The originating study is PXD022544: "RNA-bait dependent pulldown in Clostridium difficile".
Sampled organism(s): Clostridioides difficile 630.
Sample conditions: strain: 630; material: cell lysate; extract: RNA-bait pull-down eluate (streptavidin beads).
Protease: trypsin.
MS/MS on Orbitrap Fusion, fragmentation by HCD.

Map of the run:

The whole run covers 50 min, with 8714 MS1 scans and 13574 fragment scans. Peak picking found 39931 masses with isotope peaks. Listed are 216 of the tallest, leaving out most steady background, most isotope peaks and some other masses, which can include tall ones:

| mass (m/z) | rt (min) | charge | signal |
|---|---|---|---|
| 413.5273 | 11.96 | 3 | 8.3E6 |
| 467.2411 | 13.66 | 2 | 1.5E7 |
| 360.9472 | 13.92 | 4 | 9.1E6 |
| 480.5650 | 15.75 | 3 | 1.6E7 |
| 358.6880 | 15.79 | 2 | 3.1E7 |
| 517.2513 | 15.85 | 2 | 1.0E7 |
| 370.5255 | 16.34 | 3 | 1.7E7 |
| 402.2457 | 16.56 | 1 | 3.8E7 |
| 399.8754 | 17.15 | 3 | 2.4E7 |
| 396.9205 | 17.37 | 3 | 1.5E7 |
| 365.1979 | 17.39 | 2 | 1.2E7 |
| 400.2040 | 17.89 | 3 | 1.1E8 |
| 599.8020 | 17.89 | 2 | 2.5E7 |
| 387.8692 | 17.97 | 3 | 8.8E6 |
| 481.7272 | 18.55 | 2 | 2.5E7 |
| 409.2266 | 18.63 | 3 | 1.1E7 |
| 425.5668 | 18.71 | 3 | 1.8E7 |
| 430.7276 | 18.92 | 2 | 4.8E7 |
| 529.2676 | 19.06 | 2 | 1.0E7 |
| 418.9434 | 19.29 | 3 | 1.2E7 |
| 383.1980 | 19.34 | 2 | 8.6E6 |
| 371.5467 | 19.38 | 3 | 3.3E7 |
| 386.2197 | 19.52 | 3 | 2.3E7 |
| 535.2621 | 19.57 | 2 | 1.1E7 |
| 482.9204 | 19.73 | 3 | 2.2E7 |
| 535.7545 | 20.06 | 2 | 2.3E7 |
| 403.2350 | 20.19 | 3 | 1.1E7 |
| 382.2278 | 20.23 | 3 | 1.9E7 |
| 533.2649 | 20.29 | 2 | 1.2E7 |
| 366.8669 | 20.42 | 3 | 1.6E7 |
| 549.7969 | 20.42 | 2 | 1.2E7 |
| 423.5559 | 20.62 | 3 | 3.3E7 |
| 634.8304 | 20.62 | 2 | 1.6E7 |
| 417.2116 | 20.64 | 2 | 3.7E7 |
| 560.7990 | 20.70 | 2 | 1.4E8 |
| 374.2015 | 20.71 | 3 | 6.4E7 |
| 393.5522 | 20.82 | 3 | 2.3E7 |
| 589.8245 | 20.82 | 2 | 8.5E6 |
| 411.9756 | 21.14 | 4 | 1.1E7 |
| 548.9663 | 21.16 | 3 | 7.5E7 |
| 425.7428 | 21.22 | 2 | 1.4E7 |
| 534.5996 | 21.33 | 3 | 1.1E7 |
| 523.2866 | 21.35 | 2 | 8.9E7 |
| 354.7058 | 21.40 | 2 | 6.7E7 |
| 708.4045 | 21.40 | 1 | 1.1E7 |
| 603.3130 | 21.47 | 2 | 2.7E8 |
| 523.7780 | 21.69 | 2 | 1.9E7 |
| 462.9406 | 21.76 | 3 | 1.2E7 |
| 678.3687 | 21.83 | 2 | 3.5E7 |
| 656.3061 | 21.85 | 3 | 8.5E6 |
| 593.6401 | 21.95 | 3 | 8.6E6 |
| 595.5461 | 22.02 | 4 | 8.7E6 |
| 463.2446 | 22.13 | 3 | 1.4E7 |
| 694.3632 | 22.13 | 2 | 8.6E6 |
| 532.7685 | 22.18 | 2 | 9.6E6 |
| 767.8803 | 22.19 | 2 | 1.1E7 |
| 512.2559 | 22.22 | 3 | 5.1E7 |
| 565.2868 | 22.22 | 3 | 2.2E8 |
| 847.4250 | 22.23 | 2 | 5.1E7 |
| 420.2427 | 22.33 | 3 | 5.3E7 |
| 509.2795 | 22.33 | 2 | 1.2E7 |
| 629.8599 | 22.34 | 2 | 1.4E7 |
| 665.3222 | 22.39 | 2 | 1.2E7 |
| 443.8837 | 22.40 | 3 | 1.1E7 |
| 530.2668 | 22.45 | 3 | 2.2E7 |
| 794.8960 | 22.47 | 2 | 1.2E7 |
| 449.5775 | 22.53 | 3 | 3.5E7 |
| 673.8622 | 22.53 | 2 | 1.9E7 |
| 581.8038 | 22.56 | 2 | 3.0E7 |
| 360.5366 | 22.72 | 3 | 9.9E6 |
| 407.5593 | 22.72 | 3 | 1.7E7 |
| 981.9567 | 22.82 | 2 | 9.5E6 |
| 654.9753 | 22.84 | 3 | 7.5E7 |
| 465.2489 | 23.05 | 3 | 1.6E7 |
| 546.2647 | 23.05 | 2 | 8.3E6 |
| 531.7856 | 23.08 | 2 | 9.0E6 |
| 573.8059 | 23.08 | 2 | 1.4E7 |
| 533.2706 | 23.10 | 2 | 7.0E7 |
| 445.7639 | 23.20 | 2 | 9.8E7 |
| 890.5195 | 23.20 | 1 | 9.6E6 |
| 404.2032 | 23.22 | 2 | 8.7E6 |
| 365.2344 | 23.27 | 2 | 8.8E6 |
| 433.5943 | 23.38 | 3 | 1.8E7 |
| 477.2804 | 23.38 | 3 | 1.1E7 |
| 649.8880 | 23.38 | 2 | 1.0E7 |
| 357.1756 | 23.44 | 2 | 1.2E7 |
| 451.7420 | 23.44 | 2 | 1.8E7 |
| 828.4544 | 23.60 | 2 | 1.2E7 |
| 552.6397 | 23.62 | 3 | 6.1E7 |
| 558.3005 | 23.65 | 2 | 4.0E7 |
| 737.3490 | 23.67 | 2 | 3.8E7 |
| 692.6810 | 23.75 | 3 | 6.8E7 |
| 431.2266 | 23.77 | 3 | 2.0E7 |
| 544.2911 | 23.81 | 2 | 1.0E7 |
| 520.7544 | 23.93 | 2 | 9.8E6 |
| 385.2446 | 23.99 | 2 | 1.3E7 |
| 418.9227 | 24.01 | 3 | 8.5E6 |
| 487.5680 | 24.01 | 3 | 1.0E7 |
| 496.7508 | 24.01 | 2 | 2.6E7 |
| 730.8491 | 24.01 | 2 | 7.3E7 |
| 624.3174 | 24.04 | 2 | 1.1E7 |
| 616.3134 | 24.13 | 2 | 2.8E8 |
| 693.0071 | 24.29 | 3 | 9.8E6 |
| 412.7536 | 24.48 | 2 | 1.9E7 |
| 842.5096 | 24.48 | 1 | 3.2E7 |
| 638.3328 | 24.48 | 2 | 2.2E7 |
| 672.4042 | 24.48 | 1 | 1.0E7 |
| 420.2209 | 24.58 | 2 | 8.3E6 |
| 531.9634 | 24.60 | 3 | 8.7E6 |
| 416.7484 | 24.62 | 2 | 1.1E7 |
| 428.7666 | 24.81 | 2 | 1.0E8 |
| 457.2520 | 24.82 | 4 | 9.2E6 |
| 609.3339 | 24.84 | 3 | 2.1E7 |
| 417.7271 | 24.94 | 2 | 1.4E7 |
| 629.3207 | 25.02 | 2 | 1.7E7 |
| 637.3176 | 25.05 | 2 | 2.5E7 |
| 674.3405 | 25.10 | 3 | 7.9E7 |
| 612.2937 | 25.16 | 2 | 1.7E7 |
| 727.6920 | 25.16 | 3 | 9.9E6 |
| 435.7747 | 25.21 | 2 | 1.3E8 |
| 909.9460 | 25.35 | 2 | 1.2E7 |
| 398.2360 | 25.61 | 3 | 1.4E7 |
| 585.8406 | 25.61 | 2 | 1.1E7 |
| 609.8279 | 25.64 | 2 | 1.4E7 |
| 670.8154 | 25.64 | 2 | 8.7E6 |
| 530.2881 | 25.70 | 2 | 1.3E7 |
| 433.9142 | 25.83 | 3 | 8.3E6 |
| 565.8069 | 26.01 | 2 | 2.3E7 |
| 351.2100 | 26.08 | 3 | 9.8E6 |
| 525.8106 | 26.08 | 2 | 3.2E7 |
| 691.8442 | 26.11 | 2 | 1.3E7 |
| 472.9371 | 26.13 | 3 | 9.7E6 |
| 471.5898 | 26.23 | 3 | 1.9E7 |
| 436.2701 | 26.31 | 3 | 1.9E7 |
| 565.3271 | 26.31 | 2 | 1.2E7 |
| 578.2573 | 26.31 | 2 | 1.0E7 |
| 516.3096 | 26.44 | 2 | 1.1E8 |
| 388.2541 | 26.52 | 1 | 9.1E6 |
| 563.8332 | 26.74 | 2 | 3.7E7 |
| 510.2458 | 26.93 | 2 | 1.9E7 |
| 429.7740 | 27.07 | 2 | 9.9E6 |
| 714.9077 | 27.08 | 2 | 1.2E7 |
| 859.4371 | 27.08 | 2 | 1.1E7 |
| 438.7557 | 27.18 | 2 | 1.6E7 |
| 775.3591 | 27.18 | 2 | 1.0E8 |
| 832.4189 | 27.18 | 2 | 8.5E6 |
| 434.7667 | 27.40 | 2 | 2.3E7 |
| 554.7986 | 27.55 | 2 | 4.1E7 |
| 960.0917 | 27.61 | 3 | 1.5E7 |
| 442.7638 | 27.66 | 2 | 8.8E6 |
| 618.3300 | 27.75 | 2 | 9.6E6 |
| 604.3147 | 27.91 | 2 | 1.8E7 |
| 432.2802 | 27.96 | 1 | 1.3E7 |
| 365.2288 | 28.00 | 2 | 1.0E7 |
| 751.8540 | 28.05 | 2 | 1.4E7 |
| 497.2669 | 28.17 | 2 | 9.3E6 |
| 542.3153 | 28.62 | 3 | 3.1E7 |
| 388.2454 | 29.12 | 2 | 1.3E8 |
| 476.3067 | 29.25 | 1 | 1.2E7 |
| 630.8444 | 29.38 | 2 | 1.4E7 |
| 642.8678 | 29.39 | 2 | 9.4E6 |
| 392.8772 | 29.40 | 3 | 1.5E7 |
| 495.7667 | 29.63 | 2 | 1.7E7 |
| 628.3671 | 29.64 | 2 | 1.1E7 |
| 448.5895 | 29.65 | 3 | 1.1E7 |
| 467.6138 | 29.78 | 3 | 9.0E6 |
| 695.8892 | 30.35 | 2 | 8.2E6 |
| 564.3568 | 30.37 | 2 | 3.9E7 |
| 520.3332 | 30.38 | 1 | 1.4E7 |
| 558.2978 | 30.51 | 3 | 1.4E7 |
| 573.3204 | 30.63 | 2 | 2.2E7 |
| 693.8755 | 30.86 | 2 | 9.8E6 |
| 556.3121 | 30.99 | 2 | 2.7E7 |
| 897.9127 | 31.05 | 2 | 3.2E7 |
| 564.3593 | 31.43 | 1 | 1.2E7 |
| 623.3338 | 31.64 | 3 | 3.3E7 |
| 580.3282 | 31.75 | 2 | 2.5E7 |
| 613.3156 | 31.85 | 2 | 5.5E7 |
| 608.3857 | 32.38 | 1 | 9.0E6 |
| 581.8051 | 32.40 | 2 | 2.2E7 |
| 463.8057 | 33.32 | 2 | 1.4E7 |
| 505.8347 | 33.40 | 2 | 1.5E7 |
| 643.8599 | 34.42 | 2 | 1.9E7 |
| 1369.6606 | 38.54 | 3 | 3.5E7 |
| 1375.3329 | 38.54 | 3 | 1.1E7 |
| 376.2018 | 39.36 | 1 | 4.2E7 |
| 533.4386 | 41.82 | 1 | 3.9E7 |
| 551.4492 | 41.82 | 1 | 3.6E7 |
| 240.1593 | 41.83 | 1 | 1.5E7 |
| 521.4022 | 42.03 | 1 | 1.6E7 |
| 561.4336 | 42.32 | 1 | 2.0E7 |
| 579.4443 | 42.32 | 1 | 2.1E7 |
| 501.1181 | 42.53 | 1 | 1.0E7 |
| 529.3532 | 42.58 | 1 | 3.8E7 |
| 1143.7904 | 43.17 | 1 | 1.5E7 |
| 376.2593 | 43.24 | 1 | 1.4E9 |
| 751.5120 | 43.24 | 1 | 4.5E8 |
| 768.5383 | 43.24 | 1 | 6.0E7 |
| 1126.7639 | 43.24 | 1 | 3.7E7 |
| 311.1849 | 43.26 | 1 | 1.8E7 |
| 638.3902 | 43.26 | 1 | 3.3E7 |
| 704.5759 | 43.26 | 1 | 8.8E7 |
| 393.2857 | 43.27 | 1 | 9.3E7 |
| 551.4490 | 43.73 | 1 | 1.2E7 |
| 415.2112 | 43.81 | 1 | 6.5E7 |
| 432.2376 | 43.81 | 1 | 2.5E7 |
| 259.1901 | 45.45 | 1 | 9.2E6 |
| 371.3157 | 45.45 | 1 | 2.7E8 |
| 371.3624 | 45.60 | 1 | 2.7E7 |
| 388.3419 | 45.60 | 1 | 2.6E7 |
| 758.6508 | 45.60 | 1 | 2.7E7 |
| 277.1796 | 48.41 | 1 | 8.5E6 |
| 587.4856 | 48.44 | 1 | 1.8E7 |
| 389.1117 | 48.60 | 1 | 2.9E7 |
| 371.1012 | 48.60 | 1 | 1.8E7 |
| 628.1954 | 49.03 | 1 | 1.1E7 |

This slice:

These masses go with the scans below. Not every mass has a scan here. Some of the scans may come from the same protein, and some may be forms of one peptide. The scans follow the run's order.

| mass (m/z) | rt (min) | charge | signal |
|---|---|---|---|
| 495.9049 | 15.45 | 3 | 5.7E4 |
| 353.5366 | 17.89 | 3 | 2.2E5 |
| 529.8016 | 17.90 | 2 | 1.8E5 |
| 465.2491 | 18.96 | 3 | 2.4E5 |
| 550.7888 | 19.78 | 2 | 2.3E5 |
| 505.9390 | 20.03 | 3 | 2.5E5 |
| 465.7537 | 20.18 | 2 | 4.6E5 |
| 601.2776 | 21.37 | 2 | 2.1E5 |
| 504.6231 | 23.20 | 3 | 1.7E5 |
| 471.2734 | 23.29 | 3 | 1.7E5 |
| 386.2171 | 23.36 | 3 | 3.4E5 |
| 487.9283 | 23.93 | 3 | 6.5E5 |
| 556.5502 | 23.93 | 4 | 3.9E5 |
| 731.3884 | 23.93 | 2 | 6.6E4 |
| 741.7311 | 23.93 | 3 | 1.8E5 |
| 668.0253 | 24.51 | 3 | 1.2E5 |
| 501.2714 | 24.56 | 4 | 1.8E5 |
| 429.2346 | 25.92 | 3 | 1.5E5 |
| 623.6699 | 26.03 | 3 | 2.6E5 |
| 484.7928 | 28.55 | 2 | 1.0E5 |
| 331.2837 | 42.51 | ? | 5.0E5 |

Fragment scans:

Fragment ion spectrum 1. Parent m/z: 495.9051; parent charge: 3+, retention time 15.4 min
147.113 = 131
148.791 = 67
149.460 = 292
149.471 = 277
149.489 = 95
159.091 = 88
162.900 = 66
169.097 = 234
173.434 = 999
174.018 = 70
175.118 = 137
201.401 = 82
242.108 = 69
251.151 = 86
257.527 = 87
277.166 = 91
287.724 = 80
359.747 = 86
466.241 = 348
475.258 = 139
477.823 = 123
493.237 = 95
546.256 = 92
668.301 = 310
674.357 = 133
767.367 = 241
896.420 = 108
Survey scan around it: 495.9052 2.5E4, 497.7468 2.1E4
Fragment matches: 175.118 is y1 +R, 466.241 is y4 +GYA, 668.301 is y6 +SD, 767.367 is y7 +V, 169.097 is b2-NH3
Best match: KGEM(ox)KEVSDGYAR
Confidence in the match: good, 90%

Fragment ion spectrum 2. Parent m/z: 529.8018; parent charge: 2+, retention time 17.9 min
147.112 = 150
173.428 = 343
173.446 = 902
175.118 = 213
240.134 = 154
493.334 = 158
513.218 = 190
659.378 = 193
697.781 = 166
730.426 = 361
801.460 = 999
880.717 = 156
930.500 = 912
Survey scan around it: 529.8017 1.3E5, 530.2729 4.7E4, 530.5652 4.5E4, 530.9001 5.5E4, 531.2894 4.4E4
Fragment matches: 175.118 is y1 +R, 659.378 is y6, 730.426 is y7 +A, 801.460 is y8 +A, 930.500 is y9 +E, 240.134 is b2-H2O
Best match: KEAANLAVSR
Confidence in the match: firm, 99%

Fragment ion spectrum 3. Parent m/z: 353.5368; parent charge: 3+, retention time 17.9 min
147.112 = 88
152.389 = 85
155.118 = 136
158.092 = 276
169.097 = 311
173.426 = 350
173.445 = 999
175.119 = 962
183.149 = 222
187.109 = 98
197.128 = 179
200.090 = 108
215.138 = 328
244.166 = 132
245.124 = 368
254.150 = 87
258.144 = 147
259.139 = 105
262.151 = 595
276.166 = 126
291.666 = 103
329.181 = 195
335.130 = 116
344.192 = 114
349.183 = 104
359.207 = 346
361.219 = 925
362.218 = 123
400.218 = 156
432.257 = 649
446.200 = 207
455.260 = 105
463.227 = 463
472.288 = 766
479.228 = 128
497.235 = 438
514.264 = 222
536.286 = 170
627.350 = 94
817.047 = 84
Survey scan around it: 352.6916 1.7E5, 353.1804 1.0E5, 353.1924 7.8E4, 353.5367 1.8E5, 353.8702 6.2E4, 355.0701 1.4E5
Fragment matches: 175.119 is y1 +R, 262.151 is y2 +S, 361.219 is y3 +V, 432.257 is y4 +A, 258.144 is b2 +KE, 329.181 is b3 +A, 400.218 is b4 +A, 514.264 is b5 +N, 627.350 is b6 +L, 158.092 is y1-NH3, 245.124 is y2-NH3, 344.192 is y3-NH3, 497.235 is b5-NH3, 169.097 is internal VS-H2O, 187.109 is internal VS
Best match: KEAANLAVSR
Confidence in the match: firm, 99%

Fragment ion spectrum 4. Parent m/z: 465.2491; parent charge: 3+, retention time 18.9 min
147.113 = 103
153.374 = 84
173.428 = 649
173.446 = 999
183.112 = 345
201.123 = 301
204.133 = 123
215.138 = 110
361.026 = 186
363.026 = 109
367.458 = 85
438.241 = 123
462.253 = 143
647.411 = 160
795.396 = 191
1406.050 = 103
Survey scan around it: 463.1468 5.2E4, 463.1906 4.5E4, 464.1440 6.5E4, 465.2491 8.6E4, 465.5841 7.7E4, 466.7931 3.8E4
Fragment matches: 147.113 is y1 +K, 204.133 is y2 +G, 438.241 is y4 +FS, 795.396 is y7 +DKN, 462.253 is y8++ +K, 201.123 is a2
Best match: EVEIKDKNFSGK
Confidence in the match: good, 90%

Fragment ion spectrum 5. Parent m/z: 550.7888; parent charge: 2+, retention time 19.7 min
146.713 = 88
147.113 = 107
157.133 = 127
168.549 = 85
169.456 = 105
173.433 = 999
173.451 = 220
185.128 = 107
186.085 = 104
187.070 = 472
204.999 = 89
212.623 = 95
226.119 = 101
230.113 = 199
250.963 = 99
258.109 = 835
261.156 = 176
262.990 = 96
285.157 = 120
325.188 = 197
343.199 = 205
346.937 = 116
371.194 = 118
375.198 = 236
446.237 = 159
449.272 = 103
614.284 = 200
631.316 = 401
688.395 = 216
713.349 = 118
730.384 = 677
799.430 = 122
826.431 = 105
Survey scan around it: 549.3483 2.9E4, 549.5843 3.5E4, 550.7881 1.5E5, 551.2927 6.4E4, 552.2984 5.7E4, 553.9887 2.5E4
Fragment matches: 147.113 is y1 +K, 261.156 is y2 +N, 375.198 is y3 +N, 446.237 is y4 +A, 631.316 is y6 +NA, 730.384 is y7 +V, 187.070 is b2 +AD, 258.109 is b3 +A, 371.194 is b4 +I, 614.284 is y6-NH3, 713.349 is y7-NH3, 826.431 is y8-NH3, 230.113 is a3, 343.199 is a4, 157.133 is internal AI-CO, 185.128 is internal AI, 186.085 is internal NA, 285.157 is internal VNA
Best match: ADAIVNAANNK
Confidence in the match: firm, 99%

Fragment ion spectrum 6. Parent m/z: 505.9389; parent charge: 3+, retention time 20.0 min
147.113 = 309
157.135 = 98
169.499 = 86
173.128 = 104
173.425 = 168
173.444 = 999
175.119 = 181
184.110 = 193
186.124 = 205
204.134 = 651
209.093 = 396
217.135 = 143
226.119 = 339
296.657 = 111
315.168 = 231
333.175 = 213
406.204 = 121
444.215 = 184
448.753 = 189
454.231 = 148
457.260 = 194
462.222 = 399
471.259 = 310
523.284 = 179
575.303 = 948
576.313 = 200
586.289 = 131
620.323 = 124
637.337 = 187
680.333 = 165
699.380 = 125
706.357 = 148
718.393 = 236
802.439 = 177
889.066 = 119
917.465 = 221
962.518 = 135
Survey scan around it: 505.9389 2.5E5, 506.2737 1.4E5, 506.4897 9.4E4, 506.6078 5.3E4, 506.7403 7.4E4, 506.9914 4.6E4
Fragment matches: 147.113 is y1 +K, 204.134 is y2 +G, 333.175 is y3 +E, 462.222 is y4 +E, 575.303 is y5 +I, 802.439 is y7 +NI, 917.465 is y8 +D, 523.284 is y9++ +K, 637.337 is y11++ +LD, 471.259 is b4, 186.124 is y2-H2O, 315.168 is y3-H2O, 444.215 is y4-H2O, 226.119 is b2-NH3, 454.231 is b4-NH3, 406.204 is b7-NH3++
Best match: NKLDKDNIIEEGK
Confidence in the match: firm, 99%

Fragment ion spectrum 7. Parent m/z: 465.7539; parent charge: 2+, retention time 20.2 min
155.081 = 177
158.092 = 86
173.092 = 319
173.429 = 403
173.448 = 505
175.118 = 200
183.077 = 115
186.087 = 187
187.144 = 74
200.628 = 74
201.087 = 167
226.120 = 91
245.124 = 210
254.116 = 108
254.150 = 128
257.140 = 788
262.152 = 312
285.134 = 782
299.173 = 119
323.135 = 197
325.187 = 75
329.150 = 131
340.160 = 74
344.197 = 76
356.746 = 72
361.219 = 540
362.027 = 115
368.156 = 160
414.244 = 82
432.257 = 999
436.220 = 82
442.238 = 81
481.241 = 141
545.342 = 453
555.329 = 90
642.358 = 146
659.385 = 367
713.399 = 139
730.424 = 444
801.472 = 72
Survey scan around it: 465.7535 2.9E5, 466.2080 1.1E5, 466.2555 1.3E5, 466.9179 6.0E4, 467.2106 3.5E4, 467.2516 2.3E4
Relative to scan 3, the neutral mass is about 128.10 Da lighter. Shared peaks include scan 3's y1, y2, y3 and y4. Shifted by that mass: that scan's b3 to 201.087 (b2 here).
Fragment matches: 175.118 is y1 +R, 262.152 is y2 +S, 361.219 is y3 +V, 432.257 is y4 +A, 545.342 is y5 +L, 659.385 is y6 +N, 730.424 is y7 +A, 201.087 is b2 +EA, 158.092 is y1-NH3, 245.124 is y2-NH3, 344.197 is y3-NH3, 414.244 is y4-H2O, 642.358 is y6-NH3, 713.399 is y7-NH3, 183.077 is b2-H2O, 254.116 is b3-H2O, 368.156 is b4-H2O, 481.241 is b5-H2O, 173.092 is a2, 186.087 is internal AN, 299.173 is internal ANL
Best match: EAANLAVSR
Confidence in the match: firm, 99%

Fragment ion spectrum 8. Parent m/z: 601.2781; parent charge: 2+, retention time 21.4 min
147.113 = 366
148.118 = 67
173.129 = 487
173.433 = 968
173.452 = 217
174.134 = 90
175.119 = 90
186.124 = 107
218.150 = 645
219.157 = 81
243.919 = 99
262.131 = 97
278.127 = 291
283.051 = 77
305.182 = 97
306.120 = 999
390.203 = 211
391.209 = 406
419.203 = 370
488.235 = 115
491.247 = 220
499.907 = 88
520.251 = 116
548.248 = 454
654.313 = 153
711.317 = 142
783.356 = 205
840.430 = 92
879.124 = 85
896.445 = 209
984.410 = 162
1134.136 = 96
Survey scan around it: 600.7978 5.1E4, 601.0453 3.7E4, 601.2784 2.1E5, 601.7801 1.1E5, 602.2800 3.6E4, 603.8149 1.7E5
Fragment matches: 147.113 is y1 +K, 218.150 is y2 +A, 390.203 is y4 +GD, 491.247 is y5 +T, 654.313 is y6 +Y, 783.356 is y7 +E, 896.445 is y8 +L, 306.120 is b3 +(pyro)-QGH, 419.203 is b4 +L, 548.248 is b5 +E, 711.317 is b6 +Y, 984.410 is b9 +TGD, 278.127 is a3, 391.209 is a4, 520.251 is a5
Best match: (pyro)-QGHLEYTGDAK
Confidence in the match: firm, 99%

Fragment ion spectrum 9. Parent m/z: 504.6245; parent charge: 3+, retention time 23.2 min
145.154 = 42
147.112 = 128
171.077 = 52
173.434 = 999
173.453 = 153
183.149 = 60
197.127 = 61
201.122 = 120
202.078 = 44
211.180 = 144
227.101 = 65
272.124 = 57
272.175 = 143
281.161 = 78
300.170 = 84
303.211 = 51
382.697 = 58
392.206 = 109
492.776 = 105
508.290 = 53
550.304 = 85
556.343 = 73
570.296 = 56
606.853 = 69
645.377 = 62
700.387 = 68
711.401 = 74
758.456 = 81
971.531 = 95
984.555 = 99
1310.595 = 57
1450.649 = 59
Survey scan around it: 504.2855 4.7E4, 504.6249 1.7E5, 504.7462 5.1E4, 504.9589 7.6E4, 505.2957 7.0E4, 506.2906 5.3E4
Fragment matches: 147.112 is y1 +K, 971.531 is y8, 550.304 is y9++ +K, 606.853 is y10++ +L, 300.170 is b2 +LW, 711.401 is y6-NH3, 272.175 is a2
Best match: LWLKENPEKNLK
Confidence in the match: fair, 80%

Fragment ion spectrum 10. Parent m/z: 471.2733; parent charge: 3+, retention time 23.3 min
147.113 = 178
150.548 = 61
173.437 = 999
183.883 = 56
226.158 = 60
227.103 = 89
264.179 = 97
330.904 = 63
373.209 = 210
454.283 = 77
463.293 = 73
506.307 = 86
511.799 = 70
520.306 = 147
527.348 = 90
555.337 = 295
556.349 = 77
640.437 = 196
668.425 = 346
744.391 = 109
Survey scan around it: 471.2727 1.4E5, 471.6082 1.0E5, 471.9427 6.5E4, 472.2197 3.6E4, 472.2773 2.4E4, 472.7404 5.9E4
Fragment matches: 147.113 is y1 +K, 373.209 is y3 +PE, 744.391 is y6 +KEN, 555.337 is b4, 668.425 is b5 +L, 520.306 is b8++ +KEN, 454.283 is b7-H2O++, 511.799 is b8-NH3++, 527.348 is a4, 227.103 is internal PE
Best match: VRLWLKENPEK
Confidence in the match: firm, 99%

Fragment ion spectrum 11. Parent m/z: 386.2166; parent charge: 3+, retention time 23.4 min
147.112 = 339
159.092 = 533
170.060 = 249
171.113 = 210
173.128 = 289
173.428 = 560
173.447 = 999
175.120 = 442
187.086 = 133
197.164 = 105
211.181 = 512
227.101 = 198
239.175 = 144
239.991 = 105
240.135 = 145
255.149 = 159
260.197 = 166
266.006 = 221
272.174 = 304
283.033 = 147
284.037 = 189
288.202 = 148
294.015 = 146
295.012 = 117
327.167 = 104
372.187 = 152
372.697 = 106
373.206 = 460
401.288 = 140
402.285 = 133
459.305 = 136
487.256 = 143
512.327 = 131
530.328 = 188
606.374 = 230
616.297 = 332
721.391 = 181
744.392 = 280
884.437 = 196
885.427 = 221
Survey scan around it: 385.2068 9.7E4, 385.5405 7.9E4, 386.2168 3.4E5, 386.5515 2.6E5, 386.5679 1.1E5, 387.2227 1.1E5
Against scan 10, this peptide measures about 255.17 Da lighter. Recurring here: that scan's y1, y3 and y6.
Fragment matches: 147.112 is y1 +K, 373.206 is y3 +PE, 487.256 is y4 +N, 616.297 is y5 +E, 744.392 is y6 +K, 372.697 is y6++, 272.174 is a2, 372.187 is internal KEN, 159.092 is immonium W
Best match: LWLKENPEK
Confidence in the match: firm, 98%

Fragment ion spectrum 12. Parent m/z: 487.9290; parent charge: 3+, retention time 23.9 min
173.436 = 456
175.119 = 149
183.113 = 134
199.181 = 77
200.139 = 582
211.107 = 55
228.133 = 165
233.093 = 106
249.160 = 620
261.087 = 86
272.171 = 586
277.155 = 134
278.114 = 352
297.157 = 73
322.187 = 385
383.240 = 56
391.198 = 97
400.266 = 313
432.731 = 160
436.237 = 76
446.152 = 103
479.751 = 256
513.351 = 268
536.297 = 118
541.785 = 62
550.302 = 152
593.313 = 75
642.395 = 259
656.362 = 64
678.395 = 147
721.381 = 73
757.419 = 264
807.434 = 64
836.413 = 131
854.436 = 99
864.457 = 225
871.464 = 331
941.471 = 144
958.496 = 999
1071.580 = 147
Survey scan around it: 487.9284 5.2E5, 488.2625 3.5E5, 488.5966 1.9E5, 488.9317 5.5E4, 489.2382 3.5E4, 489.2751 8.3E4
Fragment matches: 175.119 is y1 +R, 272.171 is y2 +P, 400.266 is y3 +K, 513.351 is y4 +I, 642.395 is y5 +E, 757.419 is y6 +D, 871.464 is y7 +N, 436.237 is y7++, 958.496 is y8 +S, 479.751 is y8++, 1071.580 is y9 +L, 536.297 is y9++, 593.313 is y10++ +N, 277.155 is b2 +IY, 391.198 is b3 +N, 383.240 is y3-NH3, 854.436 is y7-NH3, 941.471 is y8-NH3, 249.160 is a2, 200.139 is internal NL-CO, 228.133 is internal NL, 278.114 is internal YN, 446.152 is internal SNDE
Best match: IYNLSNDEIKPR
Confidence in the match: firm, 99%

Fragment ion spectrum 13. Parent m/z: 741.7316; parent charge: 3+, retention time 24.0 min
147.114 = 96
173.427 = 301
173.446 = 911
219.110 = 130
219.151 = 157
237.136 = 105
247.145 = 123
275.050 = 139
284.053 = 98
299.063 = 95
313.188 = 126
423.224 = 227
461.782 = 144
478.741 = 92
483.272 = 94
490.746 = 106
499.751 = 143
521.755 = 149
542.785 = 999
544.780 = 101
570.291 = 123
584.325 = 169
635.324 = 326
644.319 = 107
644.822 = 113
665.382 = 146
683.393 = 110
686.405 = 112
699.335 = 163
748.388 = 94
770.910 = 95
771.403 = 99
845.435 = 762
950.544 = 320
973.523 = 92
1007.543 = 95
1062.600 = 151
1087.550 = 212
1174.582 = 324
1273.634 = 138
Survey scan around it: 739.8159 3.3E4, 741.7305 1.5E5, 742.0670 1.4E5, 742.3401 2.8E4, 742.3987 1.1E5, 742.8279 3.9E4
Fragment matches: 147.114 is y1 +K, 748.388 is y6, 845.435 is y7 +P, 423.224 is y7++, 1087.550 is y10 +GGQ, 1174.582 is y11 +S, 1273.634 is y12 +V, 770.910 is y15++ +GPI, 247.145 is b2 +FV, 483.272 is b4 +VH, 584.325 is b5 +T, 683.393 is b6 +V, 950.544 is b9 +GPI, 644.319 is y5-NH3, 478.741 is y8-NH3++, 665.382 is b6-H2O, 219.151 is a2, 237.136 is internal VH, 313.188 is internal PSK, 570.291 is internal PSKEQ, 699.335 is internal PSKEQE
Best match: FVVHTVGPIVSGGQPSKEQEK
Confidence in the match: firm, 99%

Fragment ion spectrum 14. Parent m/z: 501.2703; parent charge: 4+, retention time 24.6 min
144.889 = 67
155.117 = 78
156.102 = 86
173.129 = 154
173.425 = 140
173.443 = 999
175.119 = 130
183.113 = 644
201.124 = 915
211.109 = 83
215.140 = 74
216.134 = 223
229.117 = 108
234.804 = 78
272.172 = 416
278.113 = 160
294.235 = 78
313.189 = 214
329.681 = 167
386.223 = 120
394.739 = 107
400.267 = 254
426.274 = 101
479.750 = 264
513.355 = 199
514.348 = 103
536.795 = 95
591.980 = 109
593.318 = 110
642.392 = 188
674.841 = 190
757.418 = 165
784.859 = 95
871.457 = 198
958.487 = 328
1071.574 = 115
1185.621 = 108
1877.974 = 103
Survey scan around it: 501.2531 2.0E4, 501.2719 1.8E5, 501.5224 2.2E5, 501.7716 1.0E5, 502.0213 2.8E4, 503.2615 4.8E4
Compared with scan 12, the neutral mass is about 540.29 Da heavier. The peaks in common include that scan's y4, y5, y6, y7, y8, y8++, y9 and y10++.
Fragment matches: 175.119 is y1 +R, 272.172 is y2 +P, 400.267 is y3 +K, 513.355 is y4 +I, 642.392 is y5 +E, 757.418 is y6 +D, 871.457 is y7 +N, 958.487 is y8 +S, 479.750 is y8++, 1071.574 is y9 +L, 1185.621 is y10 +N, 593.318 is y10++, 674.841 is y11++ +Y, 591.980 is y15+++, 229.117 is b2 +EV, 313.189 is y5-NH3++, 211.109 is b2-H2O, 201.124 is a2, 216.134 is internal SK, 278.113 is internal YN, 426.274 is internal PSKI
Best match: EVPSKIYNLSNDEIKPR
Confidence in the match: firm, 99%

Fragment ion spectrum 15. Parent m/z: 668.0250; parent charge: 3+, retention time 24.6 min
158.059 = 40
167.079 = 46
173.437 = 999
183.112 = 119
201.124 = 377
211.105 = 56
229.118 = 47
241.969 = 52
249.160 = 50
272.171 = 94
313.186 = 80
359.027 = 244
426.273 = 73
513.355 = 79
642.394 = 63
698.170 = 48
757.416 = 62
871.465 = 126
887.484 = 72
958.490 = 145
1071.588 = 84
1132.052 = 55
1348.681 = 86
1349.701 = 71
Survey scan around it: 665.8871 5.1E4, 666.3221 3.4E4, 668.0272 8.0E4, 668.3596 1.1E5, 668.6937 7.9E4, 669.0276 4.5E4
Same neutral mass as scan 14, in a different charge state and at about the same time. Recurring here: scan 14's b2, y2, y4, y5, y6, y7, y8 and y9.
Fragment matches: 272.171 is y2 +PR, 513.355 is y4 +IK, 642.394 is y5 +E, 757.416 is y6 +D, 871.465 is y7 +N, 958.490 is y8 +S, 1071.588 is y9 +L, 1348.681 is y11 +YN, 887.484 is y15++, 229.118 is b2 +EV, 313.186 is y5-NH3++, 211.105 is b2-H2O, 201.124 is a2, 426.273 is internal PSKI
Best match: EVPSKIYNLSNDEIKPR
Confidence in the match: firm, 99%

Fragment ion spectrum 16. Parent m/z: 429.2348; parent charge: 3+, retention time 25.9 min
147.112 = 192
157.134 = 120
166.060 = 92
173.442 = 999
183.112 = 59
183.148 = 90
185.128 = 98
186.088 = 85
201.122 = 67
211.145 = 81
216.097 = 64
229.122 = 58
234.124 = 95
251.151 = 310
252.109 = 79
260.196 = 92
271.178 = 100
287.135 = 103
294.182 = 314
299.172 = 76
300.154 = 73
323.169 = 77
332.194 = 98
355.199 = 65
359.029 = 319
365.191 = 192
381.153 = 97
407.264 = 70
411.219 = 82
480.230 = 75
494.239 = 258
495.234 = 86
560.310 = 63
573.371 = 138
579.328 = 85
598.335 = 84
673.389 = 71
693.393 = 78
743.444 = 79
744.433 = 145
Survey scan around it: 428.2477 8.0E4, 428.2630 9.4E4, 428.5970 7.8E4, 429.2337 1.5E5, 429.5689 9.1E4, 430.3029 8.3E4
Fragment matches: 147.112 is y1 +K, 294.182 is y2 +F, 407.264 is y3 +L, 693.393 is y6 +TNA, 251.151 is b2 +IH, 365.191 is b3 +N, 494.239 is b4 +E, 287.135 is internal TNA, 299.172 is internal NAL, 332.194 is internal ALF, 381.153 is internal HNE
Best match: IHNEVTNALFK
Confidence in the match: firm, 99%

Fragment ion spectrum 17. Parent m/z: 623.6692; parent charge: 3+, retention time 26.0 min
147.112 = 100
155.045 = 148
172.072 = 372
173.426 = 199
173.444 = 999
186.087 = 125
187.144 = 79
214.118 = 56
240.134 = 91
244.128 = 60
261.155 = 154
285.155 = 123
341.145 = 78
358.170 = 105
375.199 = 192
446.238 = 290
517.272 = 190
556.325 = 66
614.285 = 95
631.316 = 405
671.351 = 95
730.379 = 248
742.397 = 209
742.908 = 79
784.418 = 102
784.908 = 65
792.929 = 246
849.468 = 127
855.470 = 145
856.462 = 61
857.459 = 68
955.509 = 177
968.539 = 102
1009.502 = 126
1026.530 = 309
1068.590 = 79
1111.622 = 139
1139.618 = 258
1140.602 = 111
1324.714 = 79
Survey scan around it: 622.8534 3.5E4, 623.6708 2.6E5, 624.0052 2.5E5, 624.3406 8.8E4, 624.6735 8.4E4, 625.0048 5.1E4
Compared with scan 5, the neutral mass is about 768.42 Da heavier. Shared peaks include that scan's y1, y2, y3, y4, y6 and y7. Moved by the same mass: that scan's b3 to 1026.530 (b10 here), b4 to 1139.618 (b11 here).
Fragment matches: 147.112 is y1 +K, 261.155 is y2 +N, 375.199 is y3 +N, 446.238 is y4 +A, 517.272 is y5 +A, 631.316 is y6 +N, 730.379 is y7 +V, 742.397 is y14++, 792.929 is y15++ +T, 849.468 is y16++ +I, 172.072 is b2 +GN, 285.155 is b3 +I, 1026.530 is b10, 1139.618 is b11 +I, 244.128 is y2-NH3, 358.170 is y3-NH3, 614.285 is y6-NH3, 784.418 is y15-NH3++, 155.045 is b2-NH3, 1009.502 is b10-NH3, 1111.622 is a11, 186.087 is internal NA, 214.118 is internal VN
Best match: GNITNLRADAIVNAANNK
Confidence in the match: firm, 99%

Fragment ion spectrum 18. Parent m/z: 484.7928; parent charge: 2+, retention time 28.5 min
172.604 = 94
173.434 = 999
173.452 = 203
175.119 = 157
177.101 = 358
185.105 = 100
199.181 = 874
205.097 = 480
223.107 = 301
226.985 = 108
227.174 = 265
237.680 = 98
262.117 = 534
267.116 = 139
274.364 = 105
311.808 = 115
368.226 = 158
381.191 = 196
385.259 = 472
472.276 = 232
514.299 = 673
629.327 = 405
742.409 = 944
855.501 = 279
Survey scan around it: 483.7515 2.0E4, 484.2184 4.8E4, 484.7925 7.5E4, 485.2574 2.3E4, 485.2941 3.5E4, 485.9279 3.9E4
Fragment matches: 175.119 is y1 +R, 385.259 is y3 +PI, 514.299 is y4 +E, 629.327 is y5 +D, 742.409 is y6 +L, 855.501 is y7 +L, 227.174 is b2 +IL, 368.226 is y3-NH3, 199.181 is a2
Best match: ILLDEPIR
Confidence in the match: firm, 99%

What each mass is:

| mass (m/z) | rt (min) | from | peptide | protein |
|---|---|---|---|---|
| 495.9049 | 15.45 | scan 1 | KGEM(ox)KEVSDGYAR | rplI |
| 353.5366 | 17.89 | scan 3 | KEAANLAVSR | Protein-ADP-ribose hydrolase (Q18A61) |
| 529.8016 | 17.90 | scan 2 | KEAANLAVSR | Protein-ADP-ribose hydrolase (Q18A61) |
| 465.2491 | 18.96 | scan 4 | EVEIKDKNFSGK | pycA |
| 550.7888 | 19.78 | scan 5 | ADAIVNAANNK | Protein-ADP-ribose hydrolase (Q18A61) |
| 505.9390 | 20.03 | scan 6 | NKLDKDNIIEEGK | pycA |
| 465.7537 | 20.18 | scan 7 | EAANLAVSR | Protein-ADP-ribose hydrolase (Q18A61) |
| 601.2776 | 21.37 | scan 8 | (pyro)-QGHLEYTGDAK | Protein-ADP-ribose hydrolase (Q18A61) |
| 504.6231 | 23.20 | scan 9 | LWLKENPEKNLK (uncertain) | Protein-ADP-ribose hydrolase (Q18A61), if the peptide is right |
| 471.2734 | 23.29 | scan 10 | VRLWLKENPEK | Protein-ADP-ribose hydrolase (Q18A61) |
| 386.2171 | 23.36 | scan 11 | LWLKENPEK | Protein-ADP-ribose hydrolase (Q18A61) |
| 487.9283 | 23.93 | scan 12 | IYNLSNDEIKPR | Protein-ADP-ribose hydrolase (Q18A61) |
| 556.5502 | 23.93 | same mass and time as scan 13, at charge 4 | FVVHTVGPIVSGGQPSKEQEK | Protein-ADP-ribose hydrolase (Q18A61) |
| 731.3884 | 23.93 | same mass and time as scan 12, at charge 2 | IYNLSNDEIKPR | Protein-ADP-ribose hydrolase (Q18A61) |
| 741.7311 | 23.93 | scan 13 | FVVHTVGPIVSGGQPSKEQEK | Protein-ADP-ribose hydrolase (Q18A61) |
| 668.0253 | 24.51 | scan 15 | EVPSKIYNLSNDEIKPR | Protein-ADP-ribose hydrolase (Q18A61) |
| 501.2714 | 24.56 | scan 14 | EVPSKIYNLSNDEIKPR | Protein-ADP-ribose hydrolase (Q18A61) |
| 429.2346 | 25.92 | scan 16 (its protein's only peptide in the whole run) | IHNEVTNALFK | BMC domain-containing protein (A0A9P4D7P5) (rests on one peptide) |
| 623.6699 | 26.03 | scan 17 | GNITNLRADAIVNAANNK | Protein-ADP-ribose hydrolase (Q18A61) |
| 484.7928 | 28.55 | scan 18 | ILLDEPIR | rplI |
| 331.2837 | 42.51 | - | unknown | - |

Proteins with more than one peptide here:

- Scans 1 and 18: 2 peptides of Large ribosomal subunit protein bL9 (rplI, Q181R0). These scans cover residues 15-27 and 115-122 of its 149 residues.
- Scans 2, 3, 5, 7, 8, 10, 11, 12, 13, 14, 15 and 17: 10 peptides of Protein-ADP-ribose hydrolase (CD630_08650, Q18A61). These scans cover residues 42-58, 112-129, 164-174, 185-205 and 242-262 of its 284 residues. Scan 9 may belong here too.
- Scans 4 and 6: 2 peptides of Pyruvate carboxylase (pycA, Q18CA4). These scans cover residues 889-901 and 1051-1062 of its 1143 residues.